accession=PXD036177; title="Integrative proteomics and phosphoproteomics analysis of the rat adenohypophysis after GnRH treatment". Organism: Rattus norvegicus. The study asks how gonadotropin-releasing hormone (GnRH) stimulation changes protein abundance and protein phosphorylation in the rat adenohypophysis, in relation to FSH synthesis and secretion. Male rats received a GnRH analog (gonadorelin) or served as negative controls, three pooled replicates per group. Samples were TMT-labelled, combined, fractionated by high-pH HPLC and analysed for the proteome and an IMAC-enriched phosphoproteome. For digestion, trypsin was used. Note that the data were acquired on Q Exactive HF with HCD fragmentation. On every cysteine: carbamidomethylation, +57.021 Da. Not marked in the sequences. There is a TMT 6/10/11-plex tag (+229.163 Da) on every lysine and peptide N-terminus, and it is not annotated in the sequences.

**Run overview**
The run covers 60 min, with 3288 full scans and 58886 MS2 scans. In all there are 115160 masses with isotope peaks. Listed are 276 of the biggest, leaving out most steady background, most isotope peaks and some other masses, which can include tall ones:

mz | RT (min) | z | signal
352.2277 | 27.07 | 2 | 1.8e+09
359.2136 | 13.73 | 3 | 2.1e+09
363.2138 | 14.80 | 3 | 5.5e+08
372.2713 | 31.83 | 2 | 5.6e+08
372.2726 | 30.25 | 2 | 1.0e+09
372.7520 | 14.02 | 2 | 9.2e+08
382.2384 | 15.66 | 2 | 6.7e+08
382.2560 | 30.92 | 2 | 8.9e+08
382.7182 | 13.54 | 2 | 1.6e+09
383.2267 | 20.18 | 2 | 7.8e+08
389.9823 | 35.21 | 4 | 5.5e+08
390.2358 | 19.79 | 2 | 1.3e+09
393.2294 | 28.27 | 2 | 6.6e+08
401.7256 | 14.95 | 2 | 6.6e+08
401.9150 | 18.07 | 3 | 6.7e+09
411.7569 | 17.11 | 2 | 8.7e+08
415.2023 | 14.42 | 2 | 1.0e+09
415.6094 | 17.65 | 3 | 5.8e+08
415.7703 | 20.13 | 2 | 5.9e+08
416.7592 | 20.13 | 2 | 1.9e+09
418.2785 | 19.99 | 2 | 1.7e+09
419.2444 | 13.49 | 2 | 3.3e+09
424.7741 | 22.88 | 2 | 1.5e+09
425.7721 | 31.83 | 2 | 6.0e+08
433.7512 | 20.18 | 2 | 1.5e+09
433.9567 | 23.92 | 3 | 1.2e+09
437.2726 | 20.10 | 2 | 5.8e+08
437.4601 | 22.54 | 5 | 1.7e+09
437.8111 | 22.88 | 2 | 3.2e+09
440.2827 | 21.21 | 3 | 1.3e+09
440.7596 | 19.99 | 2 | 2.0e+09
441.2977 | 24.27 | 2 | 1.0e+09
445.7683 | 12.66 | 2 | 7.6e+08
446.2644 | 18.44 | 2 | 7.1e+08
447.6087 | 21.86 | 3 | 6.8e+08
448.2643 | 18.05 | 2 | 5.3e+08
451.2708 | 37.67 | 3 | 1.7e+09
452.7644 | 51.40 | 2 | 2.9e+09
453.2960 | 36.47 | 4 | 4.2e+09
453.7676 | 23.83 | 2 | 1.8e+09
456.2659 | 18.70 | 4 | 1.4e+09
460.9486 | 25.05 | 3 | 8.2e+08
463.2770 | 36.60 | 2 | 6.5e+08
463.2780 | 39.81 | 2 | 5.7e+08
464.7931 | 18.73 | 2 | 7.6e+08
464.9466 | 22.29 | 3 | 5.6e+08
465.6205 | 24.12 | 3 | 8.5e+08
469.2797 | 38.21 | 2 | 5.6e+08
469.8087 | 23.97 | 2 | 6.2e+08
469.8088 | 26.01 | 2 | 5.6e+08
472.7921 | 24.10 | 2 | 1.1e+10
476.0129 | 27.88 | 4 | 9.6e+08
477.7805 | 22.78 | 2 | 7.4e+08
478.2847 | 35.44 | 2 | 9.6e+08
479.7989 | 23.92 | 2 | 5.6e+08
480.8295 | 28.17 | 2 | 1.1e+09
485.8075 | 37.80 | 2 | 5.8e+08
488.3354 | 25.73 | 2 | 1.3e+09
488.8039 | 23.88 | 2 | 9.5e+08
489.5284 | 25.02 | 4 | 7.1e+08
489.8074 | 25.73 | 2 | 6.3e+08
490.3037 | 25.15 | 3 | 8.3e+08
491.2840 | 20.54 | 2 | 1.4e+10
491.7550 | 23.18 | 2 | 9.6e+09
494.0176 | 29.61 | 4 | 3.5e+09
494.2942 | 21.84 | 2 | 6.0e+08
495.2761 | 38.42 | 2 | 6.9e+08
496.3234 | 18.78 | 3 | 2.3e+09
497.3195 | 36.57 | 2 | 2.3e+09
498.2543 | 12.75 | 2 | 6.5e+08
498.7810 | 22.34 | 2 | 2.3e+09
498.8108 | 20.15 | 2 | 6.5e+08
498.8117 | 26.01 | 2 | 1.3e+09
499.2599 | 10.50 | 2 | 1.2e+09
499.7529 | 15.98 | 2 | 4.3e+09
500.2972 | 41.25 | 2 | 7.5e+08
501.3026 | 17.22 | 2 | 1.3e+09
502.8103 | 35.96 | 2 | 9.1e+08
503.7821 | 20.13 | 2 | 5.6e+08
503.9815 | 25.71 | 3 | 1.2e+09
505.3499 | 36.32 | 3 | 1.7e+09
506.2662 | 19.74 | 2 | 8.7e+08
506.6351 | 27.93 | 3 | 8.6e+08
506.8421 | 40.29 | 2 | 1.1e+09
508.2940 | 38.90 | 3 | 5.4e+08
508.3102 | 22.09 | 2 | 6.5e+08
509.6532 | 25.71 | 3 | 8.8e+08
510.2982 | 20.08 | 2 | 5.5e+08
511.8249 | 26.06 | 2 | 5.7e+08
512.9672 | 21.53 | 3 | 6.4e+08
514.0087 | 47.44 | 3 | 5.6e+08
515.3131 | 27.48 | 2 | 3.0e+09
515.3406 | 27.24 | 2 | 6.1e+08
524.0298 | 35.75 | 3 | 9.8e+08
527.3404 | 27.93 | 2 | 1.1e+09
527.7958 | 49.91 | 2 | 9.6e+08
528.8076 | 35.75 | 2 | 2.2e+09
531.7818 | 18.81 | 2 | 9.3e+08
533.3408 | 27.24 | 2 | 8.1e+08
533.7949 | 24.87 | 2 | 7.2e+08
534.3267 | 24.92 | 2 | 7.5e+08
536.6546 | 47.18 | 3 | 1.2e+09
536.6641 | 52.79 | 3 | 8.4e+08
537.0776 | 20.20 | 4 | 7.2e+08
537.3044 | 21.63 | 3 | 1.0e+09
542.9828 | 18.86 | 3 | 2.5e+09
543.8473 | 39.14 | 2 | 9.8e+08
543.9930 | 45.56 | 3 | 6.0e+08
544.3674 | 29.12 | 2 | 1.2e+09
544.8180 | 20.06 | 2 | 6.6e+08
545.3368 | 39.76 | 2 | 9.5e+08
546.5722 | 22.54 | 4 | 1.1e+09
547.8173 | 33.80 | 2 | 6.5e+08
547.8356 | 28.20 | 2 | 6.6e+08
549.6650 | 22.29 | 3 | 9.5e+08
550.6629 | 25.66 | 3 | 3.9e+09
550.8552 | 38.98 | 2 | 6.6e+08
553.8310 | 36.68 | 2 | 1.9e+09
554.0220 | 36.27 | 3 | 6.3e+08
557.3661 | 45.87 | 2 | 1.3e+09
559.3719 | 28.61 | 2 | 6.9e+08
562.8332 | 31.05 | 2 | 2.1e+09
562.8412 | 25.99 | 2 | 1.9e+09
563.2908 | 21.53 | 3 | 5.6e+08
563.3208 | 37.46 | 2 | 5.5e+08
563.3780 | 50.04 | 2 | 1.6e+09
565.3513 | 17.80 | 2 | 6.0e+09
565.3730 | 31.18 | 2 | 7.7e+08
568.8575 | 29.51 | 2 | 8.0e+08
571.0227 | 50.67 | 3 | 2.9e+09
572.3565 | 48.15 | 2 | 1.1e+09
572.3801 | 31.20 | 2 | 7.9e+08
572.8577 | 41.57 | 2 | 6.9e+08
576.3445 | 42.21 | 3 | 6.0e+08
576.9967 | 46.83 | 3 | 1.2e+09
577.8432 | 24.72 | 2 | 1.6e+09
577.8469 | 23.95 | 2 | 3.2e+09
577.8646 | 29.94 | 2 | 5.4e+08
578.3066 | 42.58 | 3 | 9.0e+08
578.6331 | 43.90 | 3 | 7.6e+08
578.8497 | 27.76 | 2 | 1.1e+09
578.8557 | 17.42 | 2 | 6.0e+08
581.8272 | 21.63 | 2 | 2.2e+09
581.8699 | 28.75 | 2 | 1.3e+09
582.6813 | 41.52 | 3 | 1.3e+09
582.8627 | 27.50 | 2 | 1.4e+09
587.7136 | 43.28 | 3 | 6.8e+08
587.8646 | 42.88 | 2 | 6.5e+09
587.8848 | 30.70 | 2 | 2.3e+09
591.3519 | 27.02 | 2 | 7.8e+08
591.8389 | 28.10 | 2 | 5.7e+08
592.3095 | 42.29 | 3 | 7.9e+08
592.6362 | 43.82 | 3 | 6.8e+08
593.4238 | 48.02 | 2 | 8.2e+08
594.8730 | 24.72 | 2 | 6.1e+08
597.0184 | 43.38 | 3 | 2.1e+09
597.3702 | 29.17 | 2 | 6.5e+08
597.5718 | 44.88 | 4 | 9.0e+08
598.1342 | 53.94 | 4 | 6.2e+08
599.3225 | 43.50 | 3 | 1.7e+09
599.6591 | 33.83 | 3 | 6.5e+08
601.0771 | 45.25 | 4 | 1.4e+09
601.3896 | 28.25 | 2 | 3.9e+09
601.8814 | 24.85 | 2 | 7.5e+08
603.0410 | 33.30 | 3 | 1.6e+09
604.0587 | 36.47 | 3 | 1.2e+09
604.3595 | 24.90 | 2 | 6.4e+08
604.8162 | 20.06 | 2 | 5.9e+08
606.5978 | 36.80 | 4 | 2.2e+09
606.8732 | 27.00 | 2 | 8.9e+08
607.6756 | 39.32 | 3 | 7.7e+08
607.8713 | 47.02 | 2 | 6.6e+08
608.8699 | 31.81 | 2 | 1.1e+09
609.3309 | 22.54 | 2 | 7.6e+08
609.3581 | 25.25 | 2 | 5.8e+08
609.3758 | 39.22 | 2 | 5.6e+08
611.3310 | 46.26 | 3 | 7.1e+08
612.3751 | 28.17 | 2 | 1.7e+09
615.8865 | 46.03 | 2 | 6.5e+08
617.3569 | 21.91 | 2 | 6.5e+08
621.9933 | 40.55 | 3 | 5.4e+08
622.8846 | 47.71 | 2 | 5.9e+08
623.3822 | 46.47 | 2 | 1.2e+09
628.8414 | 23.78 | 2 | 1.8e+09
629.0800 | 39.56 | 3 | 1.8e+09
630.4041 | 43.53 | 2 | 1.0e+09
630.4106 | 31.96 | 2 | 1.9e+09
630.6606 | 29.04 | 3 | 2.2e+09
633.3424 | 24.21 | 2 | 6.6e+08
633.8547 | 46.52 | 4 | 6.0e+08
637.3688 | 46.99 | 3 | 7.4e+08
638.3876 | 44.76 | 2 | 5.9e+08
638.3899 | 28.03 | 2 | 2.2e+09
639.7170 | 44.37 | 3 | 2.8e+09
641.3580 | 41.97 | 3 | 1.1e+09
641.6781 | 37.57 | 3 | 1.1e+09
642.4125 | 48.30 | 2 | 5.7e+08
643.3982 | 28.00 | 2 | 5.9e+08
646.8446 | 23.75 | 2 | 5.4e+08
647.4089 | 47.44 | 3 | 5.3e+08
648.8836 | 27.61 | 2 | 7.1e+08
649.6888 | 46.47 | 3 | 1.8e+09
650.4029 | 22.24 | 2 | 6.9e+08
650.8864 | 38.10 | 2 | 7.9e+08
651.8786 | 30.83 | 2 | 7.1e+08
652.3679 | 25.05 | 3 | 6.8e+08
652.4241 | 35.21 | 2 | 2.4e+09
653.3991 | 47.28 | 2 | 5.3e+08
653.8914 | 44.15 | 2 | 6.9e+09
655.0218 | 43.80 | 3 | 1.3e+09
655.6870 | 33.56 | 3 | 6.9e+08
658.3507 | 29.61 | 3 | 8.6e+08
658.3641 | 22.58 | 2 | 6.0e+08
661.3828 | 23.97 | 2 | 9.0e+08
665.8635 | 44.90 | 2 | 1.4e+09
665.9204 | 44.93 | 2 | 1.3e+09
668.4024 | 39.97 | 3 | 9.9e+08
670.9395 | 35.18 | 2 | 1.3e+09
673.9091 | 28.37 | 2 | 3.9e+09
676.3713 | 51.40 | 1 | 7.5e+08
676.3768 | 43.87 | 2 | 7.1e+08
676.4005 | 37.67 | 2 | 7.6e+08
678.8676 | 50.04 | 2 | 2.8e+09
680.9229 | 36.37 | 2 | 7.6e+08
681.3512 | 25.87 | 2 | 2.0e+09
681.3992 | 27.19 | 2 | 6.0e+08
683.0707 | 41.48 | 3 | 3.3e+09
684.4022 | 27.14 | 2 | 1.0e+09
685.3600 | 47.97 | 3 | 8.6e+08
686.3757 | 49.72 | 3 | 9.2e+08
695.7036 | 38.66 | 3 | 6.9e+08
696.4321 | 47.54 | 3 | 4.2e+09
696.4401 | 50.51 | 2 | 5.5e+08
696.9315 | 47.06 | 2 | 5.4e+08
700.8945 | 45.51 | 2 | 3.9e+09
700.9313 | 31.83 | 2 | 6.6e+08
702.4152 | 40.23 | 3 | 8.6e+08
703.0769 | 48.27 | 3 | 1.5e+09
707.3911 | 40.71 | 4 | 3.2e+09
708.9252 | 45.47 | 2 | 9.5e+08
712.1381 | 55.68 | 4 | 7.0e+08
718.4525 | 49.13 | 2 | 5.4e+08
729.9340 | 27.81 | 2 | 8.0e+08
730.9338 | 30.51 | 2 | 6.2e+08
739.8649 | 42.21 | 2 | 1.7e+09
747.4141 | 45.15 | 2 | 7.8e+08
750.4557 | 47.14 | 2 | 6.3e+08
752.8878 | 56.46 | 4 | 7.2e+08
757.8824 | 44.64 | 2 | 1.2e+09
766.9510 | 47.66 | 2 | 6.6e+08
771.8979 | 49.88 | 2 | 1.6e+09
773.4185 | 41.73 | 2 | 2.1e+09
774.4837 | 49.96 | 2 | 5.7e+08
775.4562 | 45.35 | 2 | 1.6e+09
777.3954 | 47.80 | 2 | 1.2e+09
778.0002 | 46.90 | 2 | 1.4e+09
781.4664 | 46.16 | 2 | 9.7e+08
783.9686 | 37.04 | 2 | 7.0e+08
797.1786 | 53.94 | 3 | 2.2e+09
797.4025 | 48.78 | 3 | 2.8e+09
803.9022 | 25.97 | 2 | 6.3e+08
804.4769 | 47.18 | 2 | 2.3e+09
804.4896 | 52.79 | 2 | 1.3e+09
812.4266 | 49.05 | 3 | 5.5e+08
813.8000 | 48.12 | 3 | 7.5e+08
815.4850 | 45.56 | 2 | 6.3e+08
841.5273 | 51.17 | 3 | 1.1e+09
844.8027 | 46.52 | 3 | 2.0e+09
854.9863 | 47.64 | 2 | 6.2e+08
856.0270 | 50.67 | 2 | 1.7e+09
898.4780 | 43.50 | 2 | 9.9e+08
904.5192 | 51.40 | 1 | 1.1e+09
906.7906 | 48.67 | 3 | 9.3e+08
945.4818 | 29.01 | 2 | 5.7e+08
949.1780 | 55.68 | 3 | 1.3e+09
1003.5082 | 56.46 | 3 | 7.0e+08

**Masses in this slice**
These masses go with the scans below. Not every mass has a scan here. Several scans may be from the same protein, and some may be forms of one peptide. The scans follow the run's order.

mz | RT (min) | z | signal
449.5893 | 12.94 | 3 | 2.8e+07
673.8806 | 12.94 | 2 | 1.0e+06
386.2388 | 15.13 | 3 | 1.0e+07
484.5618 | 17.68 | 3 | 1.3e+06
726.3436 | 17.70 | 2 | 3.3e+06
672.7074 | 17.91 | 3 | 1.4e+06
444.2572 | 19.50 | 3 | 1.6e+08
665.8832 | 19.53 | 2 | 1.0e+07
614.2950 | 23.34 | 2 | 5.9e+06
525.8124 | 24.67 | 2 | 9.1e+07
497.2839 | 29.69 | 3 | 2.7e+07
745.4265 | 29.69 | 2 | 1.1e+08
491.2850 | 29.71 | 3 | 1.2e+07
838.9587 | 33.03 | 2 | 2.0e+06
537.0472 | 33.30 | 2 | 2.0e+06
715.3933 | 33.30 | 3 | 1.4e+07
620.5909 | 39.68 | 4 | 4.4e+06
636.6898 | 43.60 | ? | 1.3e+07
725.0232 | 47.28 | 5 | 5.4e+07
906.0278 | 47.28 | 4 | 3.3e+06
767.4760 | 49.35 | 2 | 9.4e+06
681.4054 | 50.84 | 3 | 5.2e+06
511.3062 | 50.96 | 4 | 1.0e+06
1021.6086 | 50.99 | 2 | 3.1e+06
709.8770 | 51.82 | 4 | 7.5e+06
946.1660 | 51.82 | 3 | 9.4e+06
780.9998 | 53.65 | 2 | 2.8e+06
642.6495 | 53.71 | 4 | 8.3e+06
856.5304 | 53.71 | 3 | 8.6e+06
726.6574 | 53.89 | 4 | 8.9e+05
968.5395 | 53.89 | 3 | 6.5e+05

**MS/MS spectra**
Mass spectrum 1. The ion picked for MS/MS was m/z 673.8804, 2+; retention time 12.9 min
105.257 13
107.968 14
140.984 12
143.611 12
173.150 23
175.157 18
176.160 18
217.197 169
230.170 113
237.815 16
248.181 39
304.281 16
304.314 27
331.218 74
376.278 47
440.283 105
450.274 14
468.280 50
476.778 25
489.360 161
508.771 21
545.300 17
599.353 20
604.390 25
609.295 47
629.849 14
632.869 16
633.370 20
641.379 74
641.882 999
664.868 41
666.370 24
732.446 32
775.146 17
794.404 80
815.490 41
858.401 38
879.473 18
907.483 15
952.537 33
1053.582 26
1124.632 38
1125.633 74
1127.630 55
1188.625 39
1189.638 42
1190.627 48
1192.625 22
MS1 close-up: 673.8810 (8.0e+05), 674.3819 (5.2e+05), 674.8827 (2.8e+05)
Labelled peaks: y1 = 376.278, y2 = 489.360, y3 = 604.390, y4 = 732.446, y5 = 879.473, y6++ = 508.771, b1 = 331.218, b2 = 468.280, b5 = 858.401, y6-CH4SO = 952.537, y6-CH4SO++ = 476.778, b2-H2O = 450.274, b5-CH4SO = 794.404, b6-CH4SO = 907.483, a2 = 440.283, precursor-CH4SO++ = 641.882, precursor-H2O++ = 664.868, cleaved tag = 230.170
Hits:
#1 THM(ox)QDLK 99%

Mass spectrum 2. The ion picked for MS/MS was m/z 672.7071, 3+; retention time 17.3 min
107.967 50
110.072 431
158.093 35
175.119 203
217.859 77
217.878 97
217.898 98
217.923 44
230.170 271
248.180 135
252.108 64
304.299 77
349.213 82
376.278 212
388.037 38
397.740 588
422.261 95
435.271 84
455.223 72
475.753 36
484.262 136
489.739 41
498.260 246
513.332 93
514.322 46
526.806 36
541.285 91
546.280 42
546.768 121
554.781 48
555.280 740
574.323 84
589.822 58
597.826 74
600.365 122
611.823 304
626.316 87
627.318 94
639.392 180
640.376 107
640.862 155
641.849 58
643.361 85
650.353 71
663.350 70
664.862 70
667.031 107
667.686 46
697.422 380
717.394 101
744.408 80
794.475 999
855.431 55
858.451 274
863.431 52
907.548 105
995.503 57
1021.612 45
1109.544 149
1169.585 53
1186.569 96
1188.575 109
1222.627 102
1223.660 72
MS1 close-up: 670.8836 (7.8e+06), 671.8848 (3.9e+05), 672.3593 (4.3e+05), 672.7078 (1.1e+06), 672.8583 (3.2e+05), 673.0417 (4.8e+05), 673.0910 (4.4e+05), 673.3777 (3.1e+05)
Labelled peaks: y1 = 376.278, y2 = 513.332, y3 = 600.365, y4 = 697.422, y4++ = 349.213, y5 = 794.475, y5++ = 397.740, y6 = 907.548, y7 = 1021.612, b3 = 514.322, b4 = 643.361, b5 = 744.408, b6 = 858.451, b7 = 995.503, b7++ = 498.260, b8 = 1109.544, b8++ = 555.280, b9 = 1222.627, b9++ = 611.823, b7-NH3++ = 489.739, b8-H2O++ = 546.280, b8-NH3++ = 546.768, precursor-NH3+++ = 667.031, NH internal = 252.108, imm(H) = 110.072, cleaved tag = 230.170
Hits:
#1 GNIETNHNLPPSHK 99%

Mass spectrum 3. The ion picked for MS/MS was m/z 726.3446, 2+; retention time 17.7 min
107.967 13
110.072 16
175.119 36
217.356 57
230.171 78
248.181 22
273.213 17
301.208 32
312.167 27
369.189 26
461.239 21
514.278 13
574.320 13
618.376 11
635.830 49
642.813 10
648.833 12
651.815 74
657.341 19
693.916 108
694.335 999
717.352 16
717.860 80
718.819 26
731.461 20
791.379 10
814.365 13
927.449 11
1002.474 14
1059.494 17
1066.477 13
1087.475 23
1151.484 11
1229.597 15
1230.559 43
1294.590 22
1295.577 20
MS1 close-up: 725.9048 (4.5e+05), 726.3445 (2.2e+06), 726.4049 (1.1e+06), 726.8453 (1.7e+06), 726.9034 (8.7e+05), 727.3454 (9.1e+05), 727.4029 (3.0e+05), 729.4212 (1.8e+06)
Labelled peaks: y1 = 175.119, y6 = 514.278, y11 = 1151.484, b1 = 301.208, b2 = 461.239, b3 = 574.320, b5 = 791.379, b8 = 1066.477, y3-NH3 = 312.167, y4-NH3 = 369.189, y9-CH4SO = 814.365, y10-CH4SO = 927.449, y11-CH4SO = 1087.475, b8-CH4SO = 1002.474, b9-CH4SO = 1059.494, a1 = 273.213, cleaved tag = 230.171
Hits:
#1 ACLGCM(ox)GAGPGR 90%

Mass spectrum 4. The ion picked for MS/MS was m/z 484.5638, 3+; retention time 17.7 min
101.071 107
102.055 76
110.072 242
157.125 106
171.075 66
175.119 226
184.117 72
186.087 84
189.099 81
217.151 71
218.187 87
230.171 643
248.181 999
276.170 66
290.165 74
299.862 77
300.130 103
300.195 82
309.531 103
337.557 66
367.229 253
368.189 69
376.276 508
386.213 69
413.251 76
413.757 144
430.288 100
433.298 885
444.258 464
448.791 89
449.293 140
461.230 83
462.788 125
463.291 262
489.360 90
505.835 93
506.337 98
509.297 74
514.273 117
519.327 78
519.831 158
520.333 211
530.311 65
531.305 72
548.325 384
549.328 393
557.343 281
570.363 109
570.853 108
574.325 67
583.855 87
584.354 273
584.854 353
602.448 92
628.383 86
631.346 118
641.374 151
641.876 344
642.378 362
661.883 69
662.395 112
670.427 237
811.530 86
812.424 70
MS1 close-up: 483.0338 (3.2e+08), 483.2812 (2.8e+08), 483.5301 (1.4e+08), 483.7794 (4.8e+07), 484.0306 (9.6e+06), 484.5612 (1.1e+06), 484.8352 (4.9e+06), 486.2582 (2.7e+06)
The same neutral mass as scan 3, in a different charge state and at about the same time. Recurring here: scan 3's b2, b3, y1 and y6.
Labelled peaks: y1 = 175.119, y4 = 386.213, y6 = 514.273, b2 = 461.230, b3 = 574.325, b4 = 631.346, cleaved tag = 230.171
Hits:
#1 ACLGCM(ox)GAGPGR 90%

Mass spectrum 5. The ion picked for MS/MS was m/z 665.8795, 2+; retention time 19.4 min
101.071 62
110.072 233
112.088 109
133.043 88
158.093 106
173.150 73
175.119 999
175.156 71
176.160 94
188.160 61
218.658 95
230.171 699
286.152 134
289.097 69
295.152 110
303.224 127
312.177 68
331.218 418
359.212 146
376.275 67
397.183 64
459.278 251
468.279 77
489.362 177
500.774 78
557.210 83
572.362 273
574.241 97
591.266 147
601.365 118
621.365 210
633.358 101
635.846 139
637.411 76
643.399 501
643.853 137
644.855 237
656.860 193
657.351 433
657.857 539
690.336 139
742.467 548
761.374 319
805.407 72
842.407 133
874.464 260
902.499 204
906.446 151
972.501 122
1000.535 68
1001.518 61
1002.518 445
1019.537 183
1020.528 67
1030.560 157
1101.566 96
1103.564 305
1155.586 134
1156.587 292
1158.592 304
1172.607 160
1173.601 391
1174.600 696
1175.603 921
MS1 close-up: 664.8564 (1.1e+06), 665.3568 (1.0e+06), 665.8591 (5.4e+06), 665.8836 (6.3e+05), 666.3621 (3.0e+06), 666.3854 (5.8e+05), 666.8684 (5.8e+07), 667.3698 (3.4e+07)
Against scan 1, this peptide measures about 16.00 Da lighter. Shared peaks include that scan's b1, b2, y1 and y2. Shifted by that mass, divided by the ion's charge: that scan's b5 to 842.407, y6++ to 500.774.
Labelled peaks: y1 = 376.275, y2 = 489.362, y6 = 1000.535, y6++ = 500.774, b1 = 331.218, b2 = 468.279, b5 = 842.407, a1 = 303.224, imm(Q) = 101.071, imm(H) = 110.072, cleaved tag = 230.171
Hits:
#1 THMQDLK 90%
Probably co-isolated: TQLAVCQQR, 2+, precursor 666.87. Ions: y1 = 175.119, b2 = 459.278, b3 = 572.362, y4 = 591.266, b4 = 643.399, y5 = 690.336, b5 = 742.467, y6 = 761.374, y7 = 874.464, b6 = 902.499, y8 = 1002.518, b7 = 1030.560

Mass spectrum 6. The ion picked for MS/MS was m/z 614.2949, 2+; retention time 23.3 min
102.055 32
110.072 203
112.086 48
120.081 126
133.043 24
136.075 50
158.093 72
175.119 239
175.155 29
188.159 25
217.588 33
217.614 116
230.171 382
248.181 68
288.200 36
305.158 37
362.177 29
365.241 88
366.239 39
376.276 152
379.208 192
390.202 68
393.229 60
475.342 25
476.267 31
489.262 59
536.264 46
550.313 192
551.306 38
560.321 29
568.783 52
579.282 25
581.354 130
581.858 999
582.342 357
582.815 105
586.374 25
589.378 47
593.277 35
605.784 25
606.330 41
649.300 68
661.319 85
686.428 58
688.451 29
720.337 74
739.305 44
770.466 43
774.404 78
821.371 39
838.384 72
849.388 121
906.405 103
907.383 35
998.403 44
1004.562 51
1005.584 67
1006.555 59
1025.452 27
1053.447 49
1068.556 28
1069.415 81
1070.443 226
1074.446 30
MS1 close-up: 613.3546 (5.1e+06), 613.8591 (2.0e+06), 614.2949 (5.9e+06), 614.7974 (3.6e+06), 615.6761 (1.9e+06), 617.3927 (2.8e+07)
Labelled peaks: y1 = 175.119, y3 = 379.208, y5 = 579.282, y6 = 739.305, y7 = 838.384, b1 = 390.202, b2 = 489.262, b3 = 649.300, b4 = 720.337, b5 = 849.388, b6 = 906.405, y1-NH3 = 158.093, y2-NH3 = 305.158, y3-NH3 = 362.177, y7-NH3 = 821.371, precursor-NH3++ = 605.784, imm(E) = 102.055, imm(R-NH3) = 112.086, imm(F) = 120.081, imm(C(cam)) = 133.043, cleaved tag = 230.171
Hits:
#1 CVCAEGFR 99%

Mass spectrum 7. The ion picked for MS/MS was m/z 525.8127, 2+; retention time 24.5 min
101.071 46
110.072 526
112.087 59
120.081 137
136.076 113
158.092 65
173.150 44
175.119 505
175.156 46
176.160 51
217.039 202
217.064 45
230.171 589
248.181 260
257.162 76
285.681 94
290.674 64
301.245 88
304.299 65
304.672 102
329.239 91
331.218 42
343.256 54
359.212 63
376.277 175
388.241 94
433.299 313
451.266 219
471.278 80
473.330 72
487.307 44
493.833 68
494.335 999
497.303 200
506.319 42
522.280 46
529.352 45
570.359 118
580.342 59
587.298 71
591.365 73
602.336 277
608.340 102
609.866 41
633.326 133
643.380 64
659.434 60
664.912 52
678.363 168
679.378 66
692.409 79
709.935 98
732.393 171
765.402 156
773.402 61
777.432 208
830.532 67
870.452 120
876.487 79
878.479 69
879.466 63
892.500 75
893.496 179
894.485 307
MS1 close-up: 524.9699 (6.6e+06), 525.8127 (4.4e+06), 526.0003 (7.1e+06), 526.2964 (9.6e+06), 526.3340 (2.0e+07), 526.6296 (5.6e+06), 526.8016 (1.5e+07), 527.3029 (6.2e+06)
Labelled peaks: y1 = 175.119, y5 = 529.352, y6 = 692.409, b1 = 359.212, b2 = 522.280, b4 = 678.363, b5 = 777.432, b6 = 876.487, y1-NH3 = 158.092, y2-NH3 = 257.162, a1 = 331.218, imm(R-NH3) = 112.087, imm(Y) = 136.076, cleaved tag = 230.171
Hits:
#1 EYVGVVR 95%

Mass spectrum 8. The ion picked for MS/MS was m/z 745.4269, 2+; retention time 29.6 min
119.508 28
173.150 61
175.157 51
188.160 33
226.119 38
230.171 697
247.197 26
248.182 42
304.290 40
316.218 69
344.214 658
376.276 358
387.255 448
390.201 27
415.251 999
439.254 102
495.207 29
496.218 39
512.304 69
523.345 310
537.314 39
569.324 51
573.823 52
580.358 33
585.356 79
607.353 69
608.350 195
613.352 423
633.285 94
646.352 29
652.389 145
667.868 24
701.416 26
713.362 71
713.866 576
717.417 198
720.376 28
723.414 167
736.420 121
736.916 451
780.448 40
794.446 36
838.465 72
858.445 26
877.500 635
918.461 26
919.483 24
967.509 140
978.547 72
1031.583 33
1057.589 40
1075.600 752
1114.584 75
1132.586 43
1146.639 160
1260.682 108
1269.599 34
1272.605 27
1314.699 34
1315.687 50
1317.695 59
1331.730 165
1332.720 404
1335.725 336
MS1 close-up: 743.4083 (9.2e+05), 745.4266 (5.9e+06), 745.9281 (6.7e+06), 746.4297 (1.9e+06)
Labelled peaks: y1 = 376.276, y2 = 523.345, y3 = 652.389, y4 = 780.448, y5 = 877.500, y5++ = 439.254, y6 = 978.547, y7 = 1075.600, y8 = 1146.639, y8++ = 573.823, b1 = 344.214, b2 = 415.251, b3 = 512.304, b4 = 613.352, b6 = 838.465, b7 = 967.509, b8 = 1114.584, y7-H2O = 1057.589, a1 = 316.218, a2 = 387.255, a4 = 585.356, precursor-H2O++ = 736.420, precursor-NH3++ = 736.916, PQ internal = 226.119, cleaved tag = 230.171
Hits:
#1 NAPTPQEFK 99%

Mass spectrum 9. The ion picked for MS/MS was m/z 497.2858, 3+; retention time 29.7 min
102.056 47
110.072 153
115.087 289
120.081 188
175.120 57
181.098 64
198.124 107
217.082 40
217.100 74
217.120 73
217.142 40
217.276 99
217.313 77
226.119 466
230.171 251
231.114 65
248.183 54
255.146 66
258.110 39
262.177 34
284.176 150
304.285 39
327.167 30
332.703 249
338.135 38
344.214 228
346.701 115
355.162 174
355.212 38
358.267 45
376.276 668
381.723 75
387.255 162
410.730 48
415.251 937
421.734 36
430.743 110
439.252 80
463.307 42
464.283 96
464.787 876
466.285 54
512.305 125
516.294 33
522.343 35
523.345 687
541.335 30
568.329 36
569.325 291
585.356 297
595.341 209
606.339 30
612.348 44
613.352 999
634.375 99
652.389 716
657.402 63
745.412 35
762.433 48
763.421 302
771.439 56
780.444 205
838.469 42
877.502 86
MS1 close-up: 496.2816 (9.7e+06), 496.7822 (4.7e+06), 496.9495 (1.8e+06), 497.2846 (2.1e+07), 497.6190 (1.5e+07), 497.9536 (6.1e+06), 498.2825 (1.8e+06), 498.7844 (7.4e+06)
The same neutral mass as scan 8, at another charge and at about the same time. Recurring here: that scan's b4, b6, y1, y2, y3, y4, y5 and y5++.
Labelled peaks: y1 = 376.276, y2 = 523.345, y2++ = 262.177, y3 = 652.389, y4 = 780.444, y5 = 877.502, y5++ = 439.252, b1 = 344.214, b2 = 415.251, b3 = 512.305, b4 = 613.352, b6 = 838.469, y1-H2O = 358.267, y3-H2O = 634.375, y4-H2O = 762.433, y4-NH3 = 763.421, y4-H2O++ = 381.723, y5-NH3++ = 430.743, b4-H2O = 595.341, a2 = 387.255, a4 = 585.356, PQ-CO internal = 198.124, PQ internal = 226.119, QE internal = 258.110, TPQ internal = 327.167, PQE internal = 355.162, imm(E) = 102.056, imm(F) = 120.081, cleaved tag = 230.171
Hits:
#1 NAPTPQEFK 99%

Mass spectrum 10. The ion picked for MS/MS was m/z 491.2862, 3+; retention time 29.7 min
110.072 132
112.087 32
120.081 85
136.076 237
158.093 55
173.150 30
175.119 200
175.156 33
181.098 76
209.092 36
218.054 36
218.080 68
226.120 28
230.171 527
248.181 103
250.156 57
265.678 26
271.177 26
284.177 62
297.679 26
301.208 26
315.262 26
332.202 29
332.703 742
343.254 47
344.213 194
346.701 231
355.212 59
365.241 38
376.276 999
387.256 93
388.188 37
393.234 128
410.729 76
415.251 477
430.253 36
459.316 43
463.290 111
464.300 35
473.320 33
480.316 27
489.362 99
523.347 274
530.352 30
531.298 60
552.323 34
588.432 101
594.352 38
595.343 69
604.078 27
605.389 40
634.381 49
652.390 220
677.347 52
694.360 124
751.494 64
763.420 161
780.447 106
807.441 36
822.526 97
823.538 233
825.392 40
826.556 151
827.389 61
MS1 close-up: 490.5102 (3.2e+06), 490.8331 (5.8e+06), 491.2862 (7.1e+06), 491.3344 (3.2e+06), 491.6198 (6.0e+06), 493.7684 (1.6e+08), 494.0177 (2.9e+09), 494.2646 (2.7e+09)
Compared with scan 9, this peptide measures about 18.00 Da lighter. Shared peaks include scan 9's b1, b2, y1, y2, y3 and y4. Shifted by that mass: scan 9's b4 to 595.343.
Labelled peaks: y1 = 376.276, y2 = 523.347, y3 = 652.390, y4 = 780.447, b1 = 344.213, b2 = 415.251, b4 = 595.343, y3-H2O = 634.381, y4-NH3 = 763.420, y5-H2O++ = 430.253, a2 = 387.256, imm(F) = 120.081, cleaved tag = 230.171
Hits:
#1 NAPT(-h2o)PQEFK 85%

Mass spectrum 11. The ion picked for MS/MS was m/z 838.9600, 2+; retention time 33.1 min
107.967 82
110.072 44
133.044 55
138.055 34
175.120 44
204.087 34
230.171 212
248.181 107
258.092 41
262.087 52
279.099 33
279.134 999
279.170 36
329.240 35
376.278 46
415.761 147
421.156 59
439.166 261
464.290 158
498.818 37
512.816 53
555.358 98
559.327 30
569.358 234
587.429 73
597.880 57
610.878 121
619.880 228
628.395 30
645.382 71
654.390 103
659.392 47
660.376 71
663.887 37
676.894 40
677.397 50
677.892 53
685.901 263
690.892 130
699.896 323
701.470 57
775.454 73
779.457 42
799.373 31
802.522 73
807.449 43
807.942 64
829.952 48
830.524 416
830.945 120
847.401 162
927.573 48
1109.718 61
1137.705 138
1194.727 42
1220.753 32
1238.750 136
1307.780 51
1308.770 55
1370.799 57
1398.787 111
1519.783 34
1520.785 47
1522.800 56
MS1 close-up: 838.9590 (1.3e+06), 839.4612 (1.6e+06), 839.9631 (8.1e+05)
Labelled peaks: y2 = 279.134, y3 = 439.166, y7 = 847.401, b1 = 587.429, b2 = 701.470, b3 = 830.524, b4 = 927.573, b5++ = 512.816, b6 = 1137.705, b6++ = 569.358, b7 = 1238.750, b7++ = 619.880, b8 = 1398.787, b8++ = 699.896, y3-H2O = 421.156, b7-H2O = 1220.753, b7-H2O++ = 610.878, b8-H2O++ = 690.892, a3 = 802.522, a6 = 1109.718, precursor-H2O++ = 829.952, CP internal = 258.092, TC internal = 262.087, imm(C(cam)) = 133.044, cleaved tag = 230.171
Hits:
#1 KNEPPLTCPY 99%

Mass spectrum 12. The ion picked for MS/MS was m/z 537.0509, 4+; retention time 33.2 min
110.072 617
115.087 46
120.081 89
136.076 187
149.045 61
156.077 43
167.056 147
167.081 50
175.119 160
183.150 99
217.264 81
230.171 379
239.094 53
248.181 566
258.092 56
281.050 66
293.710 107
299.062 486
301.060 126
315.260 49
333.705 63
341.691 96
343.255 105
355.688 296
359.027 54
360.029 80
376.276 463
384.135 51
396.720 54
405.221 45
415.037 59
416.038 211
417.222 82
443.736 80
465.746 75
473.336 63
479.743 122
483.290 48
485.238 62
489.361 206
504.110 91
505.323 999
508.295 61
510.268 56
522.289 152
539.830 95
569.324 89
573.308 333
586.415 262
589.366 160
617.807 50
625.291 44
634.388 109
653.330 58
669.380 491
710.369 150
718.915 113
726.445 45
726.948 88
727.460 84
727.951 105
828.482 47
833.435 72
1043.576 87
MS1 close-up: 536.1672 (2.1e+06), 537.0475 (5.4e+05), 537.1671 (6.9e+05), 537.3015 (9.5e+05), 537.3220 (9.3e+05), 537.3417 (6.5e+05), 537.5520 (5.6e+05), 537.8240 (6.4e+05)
Labelled peaks: y1 = 376.276, y2 = 489.361, y3 = 586.415, y3++ = 293.710, b3 = 569.324, b5 = 833.435, b5++ = 417.222, b6++ = 465.746, b7 = 1043.576, b7++ = 522.289, imm(H) = 110.072, imm(Y) = 136.076, cleaved tag = 230.171
Hits:
#1 TTHYTPIPCGSNPLK as its M+1 isotope 90%

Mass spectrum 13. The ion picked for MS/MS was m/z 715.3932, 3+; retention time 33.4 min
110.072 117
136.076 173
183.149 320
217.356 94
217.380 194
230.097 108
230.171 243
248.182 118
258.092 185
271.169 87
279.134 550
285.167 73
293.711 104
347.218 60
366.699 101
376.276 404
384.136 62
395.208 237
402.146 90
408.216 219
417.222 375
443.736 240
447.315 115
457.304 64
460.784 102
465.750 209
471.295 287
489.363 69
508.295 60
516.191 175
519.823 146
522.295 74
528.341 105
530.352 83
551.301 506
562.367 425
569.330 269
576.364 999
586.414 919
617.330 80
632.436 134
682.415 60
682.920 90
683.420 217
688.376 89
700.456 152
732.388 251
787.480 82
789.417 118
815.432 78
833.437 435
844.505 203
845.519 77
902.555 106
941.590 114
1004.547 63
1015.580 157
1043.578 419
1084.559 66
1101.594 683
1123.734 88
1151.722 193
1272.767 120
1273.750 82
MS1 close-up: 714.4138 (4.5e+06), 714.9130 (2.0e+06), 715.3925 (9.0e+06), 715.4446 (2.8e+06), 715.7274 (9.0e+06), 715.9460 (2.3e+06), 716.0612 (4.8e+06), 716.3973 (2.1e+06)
Labelled peaks: y1 = 376.276, y2 = 489.363, y3 = 586.414, y3++ = 293.711, y4 = 700.456, y5 = 787.480, y6 = 844.505, y7 = 1004.547, y8 = 1101.594, y8++ = 551.301, b3 = 569.330, b3++ = 285.167, b4 = 732.388, b4++ = 366.699, b5 = 833.437, b5++ = 417.222, b6++ = 465.750, b7 = 1043.578, b7++ = 522.295, y8-NH3 = 1084.559, b5-H2O = 815.432, b5-H2O++ = 408.216, a7 = 1015.580, PC-CO internal = 230.097, PC internal = 258.092, PCGS internal = 402.146, PCGSN internal = 516.191, imm(H) = 110.072, imm(Y) = 136.076, cleaved tag = 230.171
Hits:
#1 TTHYTPIPCGSNPLK 99%

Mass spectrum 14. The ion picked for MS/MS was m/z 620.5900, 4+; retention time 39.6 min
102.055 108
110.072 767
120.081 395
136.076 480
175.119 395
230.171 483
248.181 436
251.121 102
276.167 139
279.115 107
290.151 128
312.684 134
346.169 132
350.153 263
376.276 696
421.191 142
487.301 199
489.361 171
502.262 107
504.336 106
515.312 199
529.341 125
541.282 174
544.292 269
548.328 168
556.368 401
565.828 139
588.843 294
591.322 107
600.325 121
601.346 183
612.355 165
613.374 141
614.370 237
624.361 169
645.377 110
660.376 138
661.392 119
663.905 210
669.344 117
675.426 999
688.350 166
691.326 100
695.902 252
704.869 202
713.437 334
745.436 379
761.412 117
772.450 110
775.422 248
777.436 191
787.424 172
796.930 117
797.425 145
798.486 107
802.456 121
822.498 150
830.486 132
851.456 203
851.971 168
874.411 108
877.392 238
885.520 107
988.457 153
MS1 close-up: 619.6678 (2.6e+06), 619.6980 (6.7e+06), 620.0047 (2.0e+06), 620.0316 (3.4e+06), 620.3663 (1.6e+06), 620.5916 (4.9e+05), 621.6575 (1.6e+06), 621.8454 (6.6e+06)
Labelled peaks: y1 = 175.119, y2 = 276.167, y4 = 502.262, y7++ = 515.312, y9++ = 645.377, y10++ = 695.902, y11++ = 745.436, y13++ = 830.486, b3 = 544.292, b4 = 691.326, b6 = 877.392, y9-CH4SO++ = 613.374, y10-CH4SO++ = 663.905, y11-CH4SO++ = 713.437, y13-CH4SO++ = 798.486, imm(E) = 102.055, cleaved tag = 230.171
Hits:
#1 EANM(ox)EGIVTIM(ox)GLKPETR 99%

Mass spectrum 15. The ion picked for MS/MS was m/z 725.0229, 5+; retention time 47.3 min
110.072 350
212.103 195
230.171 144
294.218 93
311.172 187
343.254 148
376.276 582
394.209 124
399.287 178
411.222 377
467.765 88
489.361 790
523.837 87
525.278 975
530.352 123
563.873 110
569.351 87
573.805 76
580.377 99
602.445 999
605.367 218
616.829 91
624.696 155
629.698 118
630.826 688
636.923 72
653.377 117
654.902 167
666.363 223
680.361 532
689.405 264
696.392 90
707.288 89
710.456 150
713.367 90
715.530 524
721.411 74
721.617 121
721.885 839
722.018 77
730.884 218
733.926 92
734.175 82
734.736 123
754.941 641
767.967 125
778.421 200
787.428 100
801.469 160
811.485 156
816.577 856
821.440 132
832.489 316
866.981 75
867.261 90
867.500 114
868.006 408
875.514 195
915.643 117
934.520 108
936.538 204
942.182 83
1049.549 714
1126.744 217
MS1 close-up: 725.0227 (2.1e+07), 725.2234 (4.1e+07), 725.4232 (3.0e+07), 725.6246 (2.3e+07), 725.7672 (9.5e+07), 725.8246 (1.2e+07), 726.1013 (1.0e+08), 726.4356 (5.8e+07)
Labelled peaks: y1 = 376.276, y4 = 689.405, y5++ = 523.837, y6++ = 580.377, y7++ = 636.923, y8++ = 710.456, y9++ = 767.967, y10++ = 832.489, y11++ = 868.006, y12++ = 936.538, y12+++ = 624.696, y21+++ = 942.182, b1++ = 294.218, b3++ = 399.287, b7++ = 605.367, b8++ = 654.902, b10++ = 754.941, b11++ = 811.485, b12++ = 875.514, b13+++ = 629.698, b14+++ = 653.377, b15+++ = 696.392, b16+++ = 734.736, precursor-NH3^5 = 721.617, LPEA internal = 411.222, imm(H) = 110.072, cleaved tag = 230.171
Hits:
#1 KPLPEADVAEIQHAEDFLIKPESK 99%
Probably co-isolated: IPEHDLDPNVTIILK, 3+, precursor 725.77. Ions: y2 = 489.361, b3 = 569.351, y3 = 602.445, y4 = 715.530, y5 = 816.577, b5 = 821.440, y6 = 915.643, b6 = 934.520, b7 = 1049.549, y8 = 1126.744

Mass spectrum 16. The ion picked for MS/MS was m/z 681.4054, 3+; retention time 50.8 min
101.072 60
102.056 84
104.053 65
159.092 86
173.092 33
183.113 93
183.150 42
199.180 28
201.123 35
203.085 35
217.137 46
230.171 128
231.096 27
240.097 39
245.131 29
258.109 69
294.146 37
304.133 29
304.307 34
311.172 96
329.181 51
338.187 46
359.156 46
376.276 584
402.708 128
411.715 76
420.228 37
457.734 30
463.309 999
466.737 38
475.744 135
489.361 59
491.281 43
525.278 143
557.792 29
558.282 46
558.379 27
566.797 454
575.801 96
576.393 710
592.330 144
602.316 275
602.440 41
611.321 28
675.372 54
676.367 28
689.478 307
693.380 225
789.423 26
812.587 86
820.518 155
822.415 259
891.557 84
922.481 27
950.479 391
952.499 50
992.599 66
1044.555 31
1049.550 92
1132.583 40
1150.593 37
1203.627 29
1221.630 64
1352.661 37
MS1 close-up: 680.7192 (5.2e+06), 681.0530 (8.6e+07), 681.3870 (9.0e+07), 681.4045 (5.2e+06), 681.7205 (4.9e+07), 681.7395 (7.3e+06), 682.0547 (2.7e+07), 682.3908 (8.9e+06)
Labelled peaks: y1 = 376.276, y2 = 489.361, y3 = 602.440, y5 = 812.587, b8 = 1044.555, imm(Q) = 101.072, imm(W) = 159.092, cleaved tag = 230.171
Hits:
#1 AAQLDTSQWPLLLK 90%
Probably co-isolated: NFTTEQVTAMLLSK, 3+, precursor 681.05. Ions: y2 = 463.309, b2 = 491.281, y3 = 576.393, b3 = 592.330, y4 = 689.478, b4 = 693.380, y5 = 820.518, y6 = 891.557, b6 = 950.479, y7 = 992.599, b7 = 1049.550, b8 = 1150.593, b9 = 1221.630

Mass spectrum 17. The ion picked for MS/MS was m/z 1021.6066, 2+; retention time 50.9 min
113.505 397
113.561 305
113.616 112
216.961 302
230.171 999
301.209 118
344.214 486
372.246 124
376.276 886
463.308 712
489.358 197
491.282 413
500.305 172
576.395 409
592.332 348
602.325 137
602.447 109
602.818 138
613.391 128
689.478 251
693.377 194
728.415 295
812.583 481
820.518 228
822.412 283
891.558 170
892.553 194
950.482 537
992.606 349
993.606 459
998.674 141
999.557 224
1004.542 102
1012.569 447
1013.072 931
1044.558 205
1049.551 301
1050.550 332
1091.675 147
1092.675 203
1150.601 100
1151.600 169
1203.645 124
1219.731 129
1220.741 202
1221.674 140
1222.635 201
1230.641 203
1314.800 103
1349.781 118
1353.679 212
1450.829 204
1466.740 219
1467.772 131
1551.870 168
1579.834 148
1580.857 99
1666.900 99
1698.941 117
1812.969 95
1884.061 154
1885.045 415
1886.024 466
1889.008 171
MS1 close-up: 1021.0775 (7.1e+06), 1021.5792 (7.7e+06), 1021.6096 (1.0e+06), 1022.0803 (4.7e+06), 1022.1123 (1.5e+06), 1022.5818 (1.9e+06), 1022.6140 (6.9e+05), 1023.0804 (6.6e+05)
Same neutral mass as scan 16, in a different charge state and at about the same time. The peaks in common include that scan's b8, y1, y2, y3 and y5.
Labelled peaks: y1 = 376.276, y2 = 489.358, y3 = 602.447, y5 = 812.583, y6 = 998.674, y9 = 1314.800, b1 = 301.209, b2 = 372.246, b3 = 500.305, b4 = 613.391, b5 = 728.415, b8 = 1044.558, b9 = 1230.641, cleaved tag = 230.171
Hits:
#1 AAQLDTSQWPLLLK 99%
Probably co-isolated: NFTTEQVTAMLLSK, 2+, precursor 1021.08. Ions: y2 = 463.308, b2 = 491.282, y3 = 576.395, b3 = 592.332, y4 = 689.478, b4 = 693.377, y5 = 820.518, y6 = 891.558, b6 = 950.482, y7 = 992.606, b7 = 1049.551, y8 = 1091.675, b8 = 1150.601, y9 = 1219.731

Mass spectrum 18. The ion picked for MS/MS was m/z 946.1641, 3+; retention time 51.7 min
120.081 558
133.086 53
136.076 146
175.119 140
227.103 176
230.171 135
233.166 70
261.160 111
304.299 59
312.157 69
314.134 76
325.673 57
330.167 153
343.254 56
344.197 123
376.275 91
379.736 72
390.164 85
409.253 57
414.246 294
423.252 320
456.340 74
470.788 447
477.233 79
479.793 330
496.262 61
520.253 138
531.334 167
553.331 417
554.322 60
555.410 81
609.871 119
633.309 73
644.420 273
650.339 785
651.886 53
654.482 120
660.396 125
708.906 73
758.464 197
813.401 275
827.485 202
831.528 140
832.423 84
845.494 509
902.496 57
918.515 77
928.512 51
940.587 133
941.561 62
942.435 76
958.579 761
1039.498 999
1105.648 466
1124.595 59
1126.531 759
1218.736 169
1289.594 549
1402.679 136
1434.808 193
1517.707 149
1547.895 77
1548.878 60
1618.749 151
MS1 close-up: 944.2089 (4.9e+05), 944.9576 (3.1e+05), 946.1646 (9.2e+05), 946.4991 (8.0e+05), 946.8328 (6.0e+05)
Labelled peaks: y1 = 175.119, y4 = 496.262, y6 = 650.339, y6++ = 325.673, y7 = 813.401, y9 = 1039.498, y9++ = 520.253, y10 = 1126.531, y11 = 1289.594, y12 = 1402.679, y13 = 1517.707, y14 = 1618.749, b3 = 531.334, b4 = 644.420, b5 = 758.464, b6 = 845.494, b7 = 958.579, b8 = 1105.648, b9 = 1218.736, b11 = 1434.808, b12 = 1547.895, y6-NH3 = 633.309, b6-H2O = 827.485, b7-NH3 = 941.561, PE internal = 227.103, LF-CO internal = 233.166, LF internal = 261.160, LTD-H2O internal = 312.157, SPE internal = 314.134, LTD internal = 330.167, PEY internal = 390.164, FLTD internal = 477.233, imm(F) = 120.081, imm(Y) = 136.076, cleaved tag = 230.171
Hits:
#1 STLINSLFLTDLYSPEYPGPSHR 99%

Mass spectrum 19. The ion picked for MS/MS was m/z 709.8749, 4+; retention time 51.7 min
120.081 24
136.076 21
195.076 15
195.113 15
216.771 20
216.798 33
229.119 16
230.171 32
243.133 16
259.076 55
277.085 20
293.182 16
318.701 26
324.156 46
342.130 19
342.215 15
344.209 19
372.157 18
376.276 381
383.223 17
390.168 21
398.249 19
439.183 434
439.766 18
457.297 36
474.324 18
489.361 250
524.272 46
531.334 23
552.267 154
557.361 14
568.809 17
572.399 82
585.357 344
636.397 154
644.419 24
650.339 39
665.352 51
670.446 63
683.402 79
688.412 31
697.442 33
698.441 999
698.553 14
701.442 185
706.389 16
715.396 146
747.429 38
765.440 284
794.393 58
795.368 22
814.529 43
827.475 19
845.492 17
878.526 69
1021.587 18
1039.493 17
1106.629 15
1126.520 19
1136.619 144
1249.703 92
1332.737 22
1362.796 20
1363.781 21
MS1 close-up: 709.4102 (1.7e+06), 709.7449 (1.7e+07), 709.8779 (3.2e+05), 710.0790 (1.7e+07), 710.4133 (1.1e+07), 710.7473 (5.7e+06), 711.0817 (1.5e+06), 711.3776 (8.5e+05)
Same neutral mass as scan 18, in a different charge state and at about the same time. Shared peaks include scan 18's b3, b4, b6, y6, y9 and y10.
Labelled peaks: y6 = 650.339, y9 = 1039.493, y10 = 1126.520, b3 = 531.334, b4 = 644.419, b6 = 845.492, b6-H2O = 827.475, imm(F) = 120.081, imm(Y) = 136.076, cleaved tag = 230.171
Hits:
#1 STLINSLFLTDLYSPEYPGPSHR 90%
Probably co-isolated: NLQIPPEDLIEM(ox)LK, 3+, precursor 709.74. Ions: y1 = 376.276, b2 = 457.297, y2 = 489.361, b3 = 585.357, y3 = 636.397, b4 = 698.441, y4 = 765.440, y5 = 878.526, b7 = 1021.587, y7 = 1106.629, b8 = 1136.619, b9 = 1249.703, y9 = 1332.737

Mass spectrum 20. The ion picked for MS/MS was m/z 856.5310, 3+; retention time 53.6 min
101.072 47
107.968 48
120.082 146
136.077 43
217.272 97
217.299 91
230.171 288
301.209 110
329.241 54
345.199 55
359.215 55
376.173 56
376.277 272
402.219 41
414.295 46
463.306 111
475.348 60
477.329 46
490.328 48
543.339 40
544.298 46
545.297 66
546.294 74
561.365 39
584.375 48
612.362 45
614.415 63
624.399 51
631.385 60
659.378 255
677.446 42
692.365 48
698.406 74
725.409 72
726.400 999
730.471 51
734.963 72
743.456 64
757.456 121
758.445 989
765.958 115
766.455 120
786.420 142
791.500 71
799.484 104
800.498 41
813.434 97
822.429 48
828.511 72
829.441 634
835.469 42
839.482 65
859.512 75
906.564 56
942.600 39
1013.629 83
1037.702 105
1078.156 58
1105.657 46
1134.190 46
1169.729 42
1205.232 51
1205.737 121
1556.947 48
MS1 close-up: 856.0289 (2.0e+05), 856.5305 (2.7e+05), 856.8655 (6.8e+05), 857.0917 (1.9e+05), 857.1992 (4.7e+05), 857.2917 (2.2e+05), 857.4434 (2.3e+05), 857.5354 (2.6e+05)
Labelled peaks: y1 = 376.277, y2 = 475.348, y8 = 1037.702, y11++ = 734.963, y12++ = 791.500, y19++ = 1134.190, b1 = 301.209, b2 = 414.295, b3 = 543.339, b5 = 757.456, b12++ = 765.958, imm(Q) = 101.072, imm(F) = 120.082, cleaved tag = 230.171, b12++ isotope = 766.455
Hits:
#1 ALETLTGALFQRPPLIAAVK 90%

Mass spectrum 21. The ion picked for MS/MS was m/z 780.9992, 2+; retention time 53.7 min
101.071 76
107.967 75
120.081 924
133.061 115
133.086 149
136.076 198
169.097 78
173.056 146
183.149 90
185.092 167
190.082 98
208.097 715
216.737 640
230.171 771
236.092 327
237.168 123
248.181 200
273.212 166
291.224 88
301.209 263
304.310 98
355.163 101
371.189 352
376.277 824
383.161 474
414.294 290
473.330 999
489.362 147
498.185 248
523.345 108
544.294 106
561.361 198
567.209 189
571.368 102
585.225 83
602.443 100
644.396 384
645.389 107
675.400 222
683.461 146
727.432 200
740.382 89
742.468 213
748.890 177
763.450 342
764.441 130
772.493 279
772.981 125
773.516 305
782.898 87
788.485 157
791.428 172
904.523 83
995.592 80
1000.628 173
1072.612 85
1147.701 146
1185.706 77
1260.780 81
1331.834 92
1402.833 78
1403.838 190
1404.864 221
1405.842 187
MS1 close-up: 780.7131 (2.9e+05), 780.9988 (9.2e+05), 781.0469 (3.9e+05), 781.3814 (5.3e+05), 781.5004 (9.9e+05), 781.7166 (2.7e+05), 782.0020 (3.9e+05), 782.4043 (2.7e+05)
Labelled peaks: y1 = 376.277, y2 = 489.362, y3 = 602.443, y5 = 773.516, y7 = 1000.628, y8 = 1147.701, y9 = 1260.780, b1 = 301.209, b2 = 414.294, b3 = 561.361, b4 = 675.400, b5 = 788.485, b9 = 1185.706, a1 = 273.212, precursor-NH3++ = 772.493, imm(F) = 120.081, cleaved tag = 230.171
Hits:
#1 ALFNLGNLLK 99%

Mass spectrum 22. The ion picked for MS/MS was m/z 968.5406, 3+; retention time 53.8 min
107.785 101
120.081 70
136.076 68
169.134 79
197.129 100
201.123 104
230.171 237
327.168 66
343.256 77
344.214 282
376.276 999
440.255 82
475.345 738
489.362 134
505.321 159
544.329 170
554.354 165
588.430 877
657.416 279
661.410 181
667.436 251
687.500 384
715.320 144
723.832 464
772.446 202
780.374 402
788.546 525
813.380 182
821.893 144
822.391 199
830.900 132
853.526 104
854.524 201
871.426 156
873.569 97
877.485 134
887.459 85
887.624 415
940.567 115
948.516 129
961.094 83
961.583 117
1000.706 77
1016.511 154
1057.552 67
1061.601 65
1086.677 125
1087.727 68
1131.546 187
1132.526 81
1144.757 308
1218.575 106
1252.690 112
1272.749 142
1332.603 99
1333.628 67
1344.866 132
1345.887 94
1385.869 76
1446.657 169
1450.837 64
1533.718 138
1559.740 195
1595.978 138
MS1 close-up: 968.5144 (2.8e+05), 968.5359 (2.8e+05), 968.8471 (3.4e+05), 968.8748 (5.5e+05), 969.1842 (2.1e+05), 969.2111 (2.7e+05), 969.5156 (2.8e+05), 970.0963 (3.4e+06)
Labelled peaks: y1 = 376.276, y2 = 475.345, y3 = 588.430, y4 = 687.500, y5 = 788.546, y6 = 887.624, y7 = 1000.706, y8 = 1087.727, y9 = 1144.757, y11 = 1344.866, b3 = 544.329, b4 = 657.416, b5 = 772.446, b6 = 887.459, b7 = 1016.511, b8 = 1131.546, b9 = 1218.575, b10 = 1332.603, b11 = 1446.657, b12 = 1559.740, TV internal = 201.123, cleaved tag = 230.171
Hits:
#1 SQVLDDEDSNNITVGSLVTVLVK 99%

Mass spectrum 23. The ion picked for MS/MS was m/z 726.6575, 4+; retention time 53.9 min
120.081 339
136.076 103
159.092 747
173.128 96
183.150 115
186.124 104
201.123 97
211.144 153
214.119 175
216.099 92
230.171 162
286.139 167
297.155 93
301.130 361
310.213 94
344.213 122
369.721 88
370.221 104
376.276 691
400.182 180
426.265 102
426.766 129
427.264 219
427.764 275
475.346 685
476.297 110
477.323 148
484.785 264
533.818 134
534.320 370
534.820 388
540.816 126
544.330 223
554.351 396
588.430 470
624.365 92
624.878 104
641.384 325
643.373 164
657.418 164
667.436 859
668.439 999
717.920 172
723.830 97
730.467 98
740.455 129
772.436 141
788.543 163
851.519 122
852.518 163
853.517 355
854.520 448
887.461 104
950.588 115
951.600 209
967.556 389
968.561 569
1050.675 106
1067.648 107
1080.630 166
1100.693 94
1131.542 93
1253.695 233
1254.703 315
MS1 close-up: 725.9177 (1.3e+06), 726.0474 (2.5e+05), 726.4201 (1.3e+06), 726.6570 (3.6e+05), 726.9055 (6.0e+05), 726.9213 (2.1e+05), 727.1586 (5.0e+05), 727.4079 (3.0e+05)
Same neutral mass as scan 22, at another charge and at about the same time. Recurring here: scan 22's b4, b5, b6, b8, y1, y2, y3 and y5.
Labelled peaks: y1 = 376.276, y2 = 475.346, y3 = 588.430, y5 = 788.543, b3 = 544.330, b4 = 657.418, b5 = 772.436, b6 = 887.461, b8 = 1131.542, cleaved tag = 230.171
Hits:
#1 SQVLDDEDSNNITVGSLVTVLVK 90%

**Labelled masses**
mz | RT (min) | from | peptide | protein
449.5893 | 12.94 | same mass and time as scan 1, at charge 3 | THM(ox)QDLK | Septin7 (or a close relative)
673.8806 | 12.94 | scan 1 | THM(ox)QDLK | Septin7 (or a close relative)
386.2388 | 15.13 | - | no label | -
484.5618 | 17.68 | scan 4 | ACLGCM(ox)GAGPGR | Creld1
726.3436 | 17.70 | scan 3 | ACLGCM(ox)GAGPGR | Creld1
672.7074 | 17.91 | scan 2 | GNIETNHNLPPSHK | Idh3g
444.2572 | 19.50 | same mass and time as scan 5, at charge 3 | THMQDLK | Septin7 (or a close relative)
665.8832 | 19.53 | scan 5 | THMQDLK | Septin7 (or a close relative)
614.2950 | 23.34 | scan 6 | CVCAEGFR | Creld1
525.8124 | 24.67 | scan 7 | EYVGVVR | Dkc1
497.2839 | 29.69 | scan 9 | NAPTPQEFK | Ncam1
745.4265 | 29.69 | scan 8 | NAPTPQEFK | Ncam1
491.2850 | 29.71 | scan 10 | NAPT(-h2o)PQEFK | Ncam1
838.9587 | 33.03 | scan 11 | KNEPPLTCPY | Sec63
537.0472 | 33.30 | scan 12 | TTHYTPIPCGSNPLK as its M+1 isotope | Dkc1
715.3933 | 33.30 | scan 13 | TTHYTPIPCGSNPLK | Dkc1
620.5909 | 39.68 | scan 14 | EANM(ox)EGIVTIM(ox)GLKPETR | Ncam1
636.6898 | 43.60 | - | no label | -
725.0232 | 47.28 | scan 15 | KPLPEADVAEIQHAEDFLIKPESK | Dkc1
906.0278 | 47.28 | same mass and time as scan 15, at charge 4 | KPLPEADVAEIQHAEDFLIKPESK | Dkc1
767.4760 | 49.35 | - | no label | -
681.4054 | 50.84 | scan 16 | AAQLDTSQWPLLLK | Dkc1
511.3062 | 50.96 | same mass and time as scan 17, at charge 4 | AAQLDTSQWPLLLK | Dkc1
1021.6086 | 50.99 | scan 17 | AAQLDTSQWPLLLK | Dkc1
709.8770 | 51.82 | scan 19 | STLINSLFLTDLYSPEYPGPSHR | Septin7
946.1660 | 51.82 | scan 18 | STLINSLFLTDLYSPEYPGPSHR | Septin7
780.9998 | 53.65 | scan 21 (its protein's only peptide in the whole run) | ALFNLGNLLK | Tmtc1 (rests on one peptide)
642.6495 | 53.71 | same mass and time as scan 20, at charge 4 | ALETLTGALFQRPPLIAAVK | Dkc1
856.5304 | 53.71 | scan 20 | ALETLTGALFQRPPLIAAVK | Dkc1
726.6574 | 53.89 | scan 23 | SQVLDDEDSNNITVGSLVTVLVK | Sec63
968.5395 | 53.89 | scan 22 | SQVLDDEDSNNITVGSLVTVLVK | Sec63

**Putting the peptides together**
- Scans 1, 5, 18 and 19: 2 peptides of Septin-7 (Septin7, Q9WVC0). These scans cover residues 63-85 and 291-297 of its 436 residues. 1 of the peptides could also come from a close relative.
- Scans 3, 4 and 6: 2 peptides of Protein disulfide isomerase Creld1 (Creld1, Q4V7F2). These scans cover residues 277-288 and 330-337 of its 420 residues.
- Scans 7, 12, 13, 15, 16, 17 and 20: 5 peptides of H/ACA ribonucleoprotein complex subunit DKC1 (Dkc1, P40615). These scans cover residues 21-58, 67-81, 153-159 and 173-192 of its 509 residues.
- Scans 8, 9, 10 and 14: 2 peptides of Neural cell adhesion molecule 1 (Ncam1, P13596). These scans cover residues 122-130 and 565-582 of its 858 residues.
- Scans 11, 22 and 23: 2 peptides of SEC63 homolog, protein translocation regulator (Sec63, A0A8I5ZYJ9). These scans cover residues 288-297 and 451-473 of its 760 residues.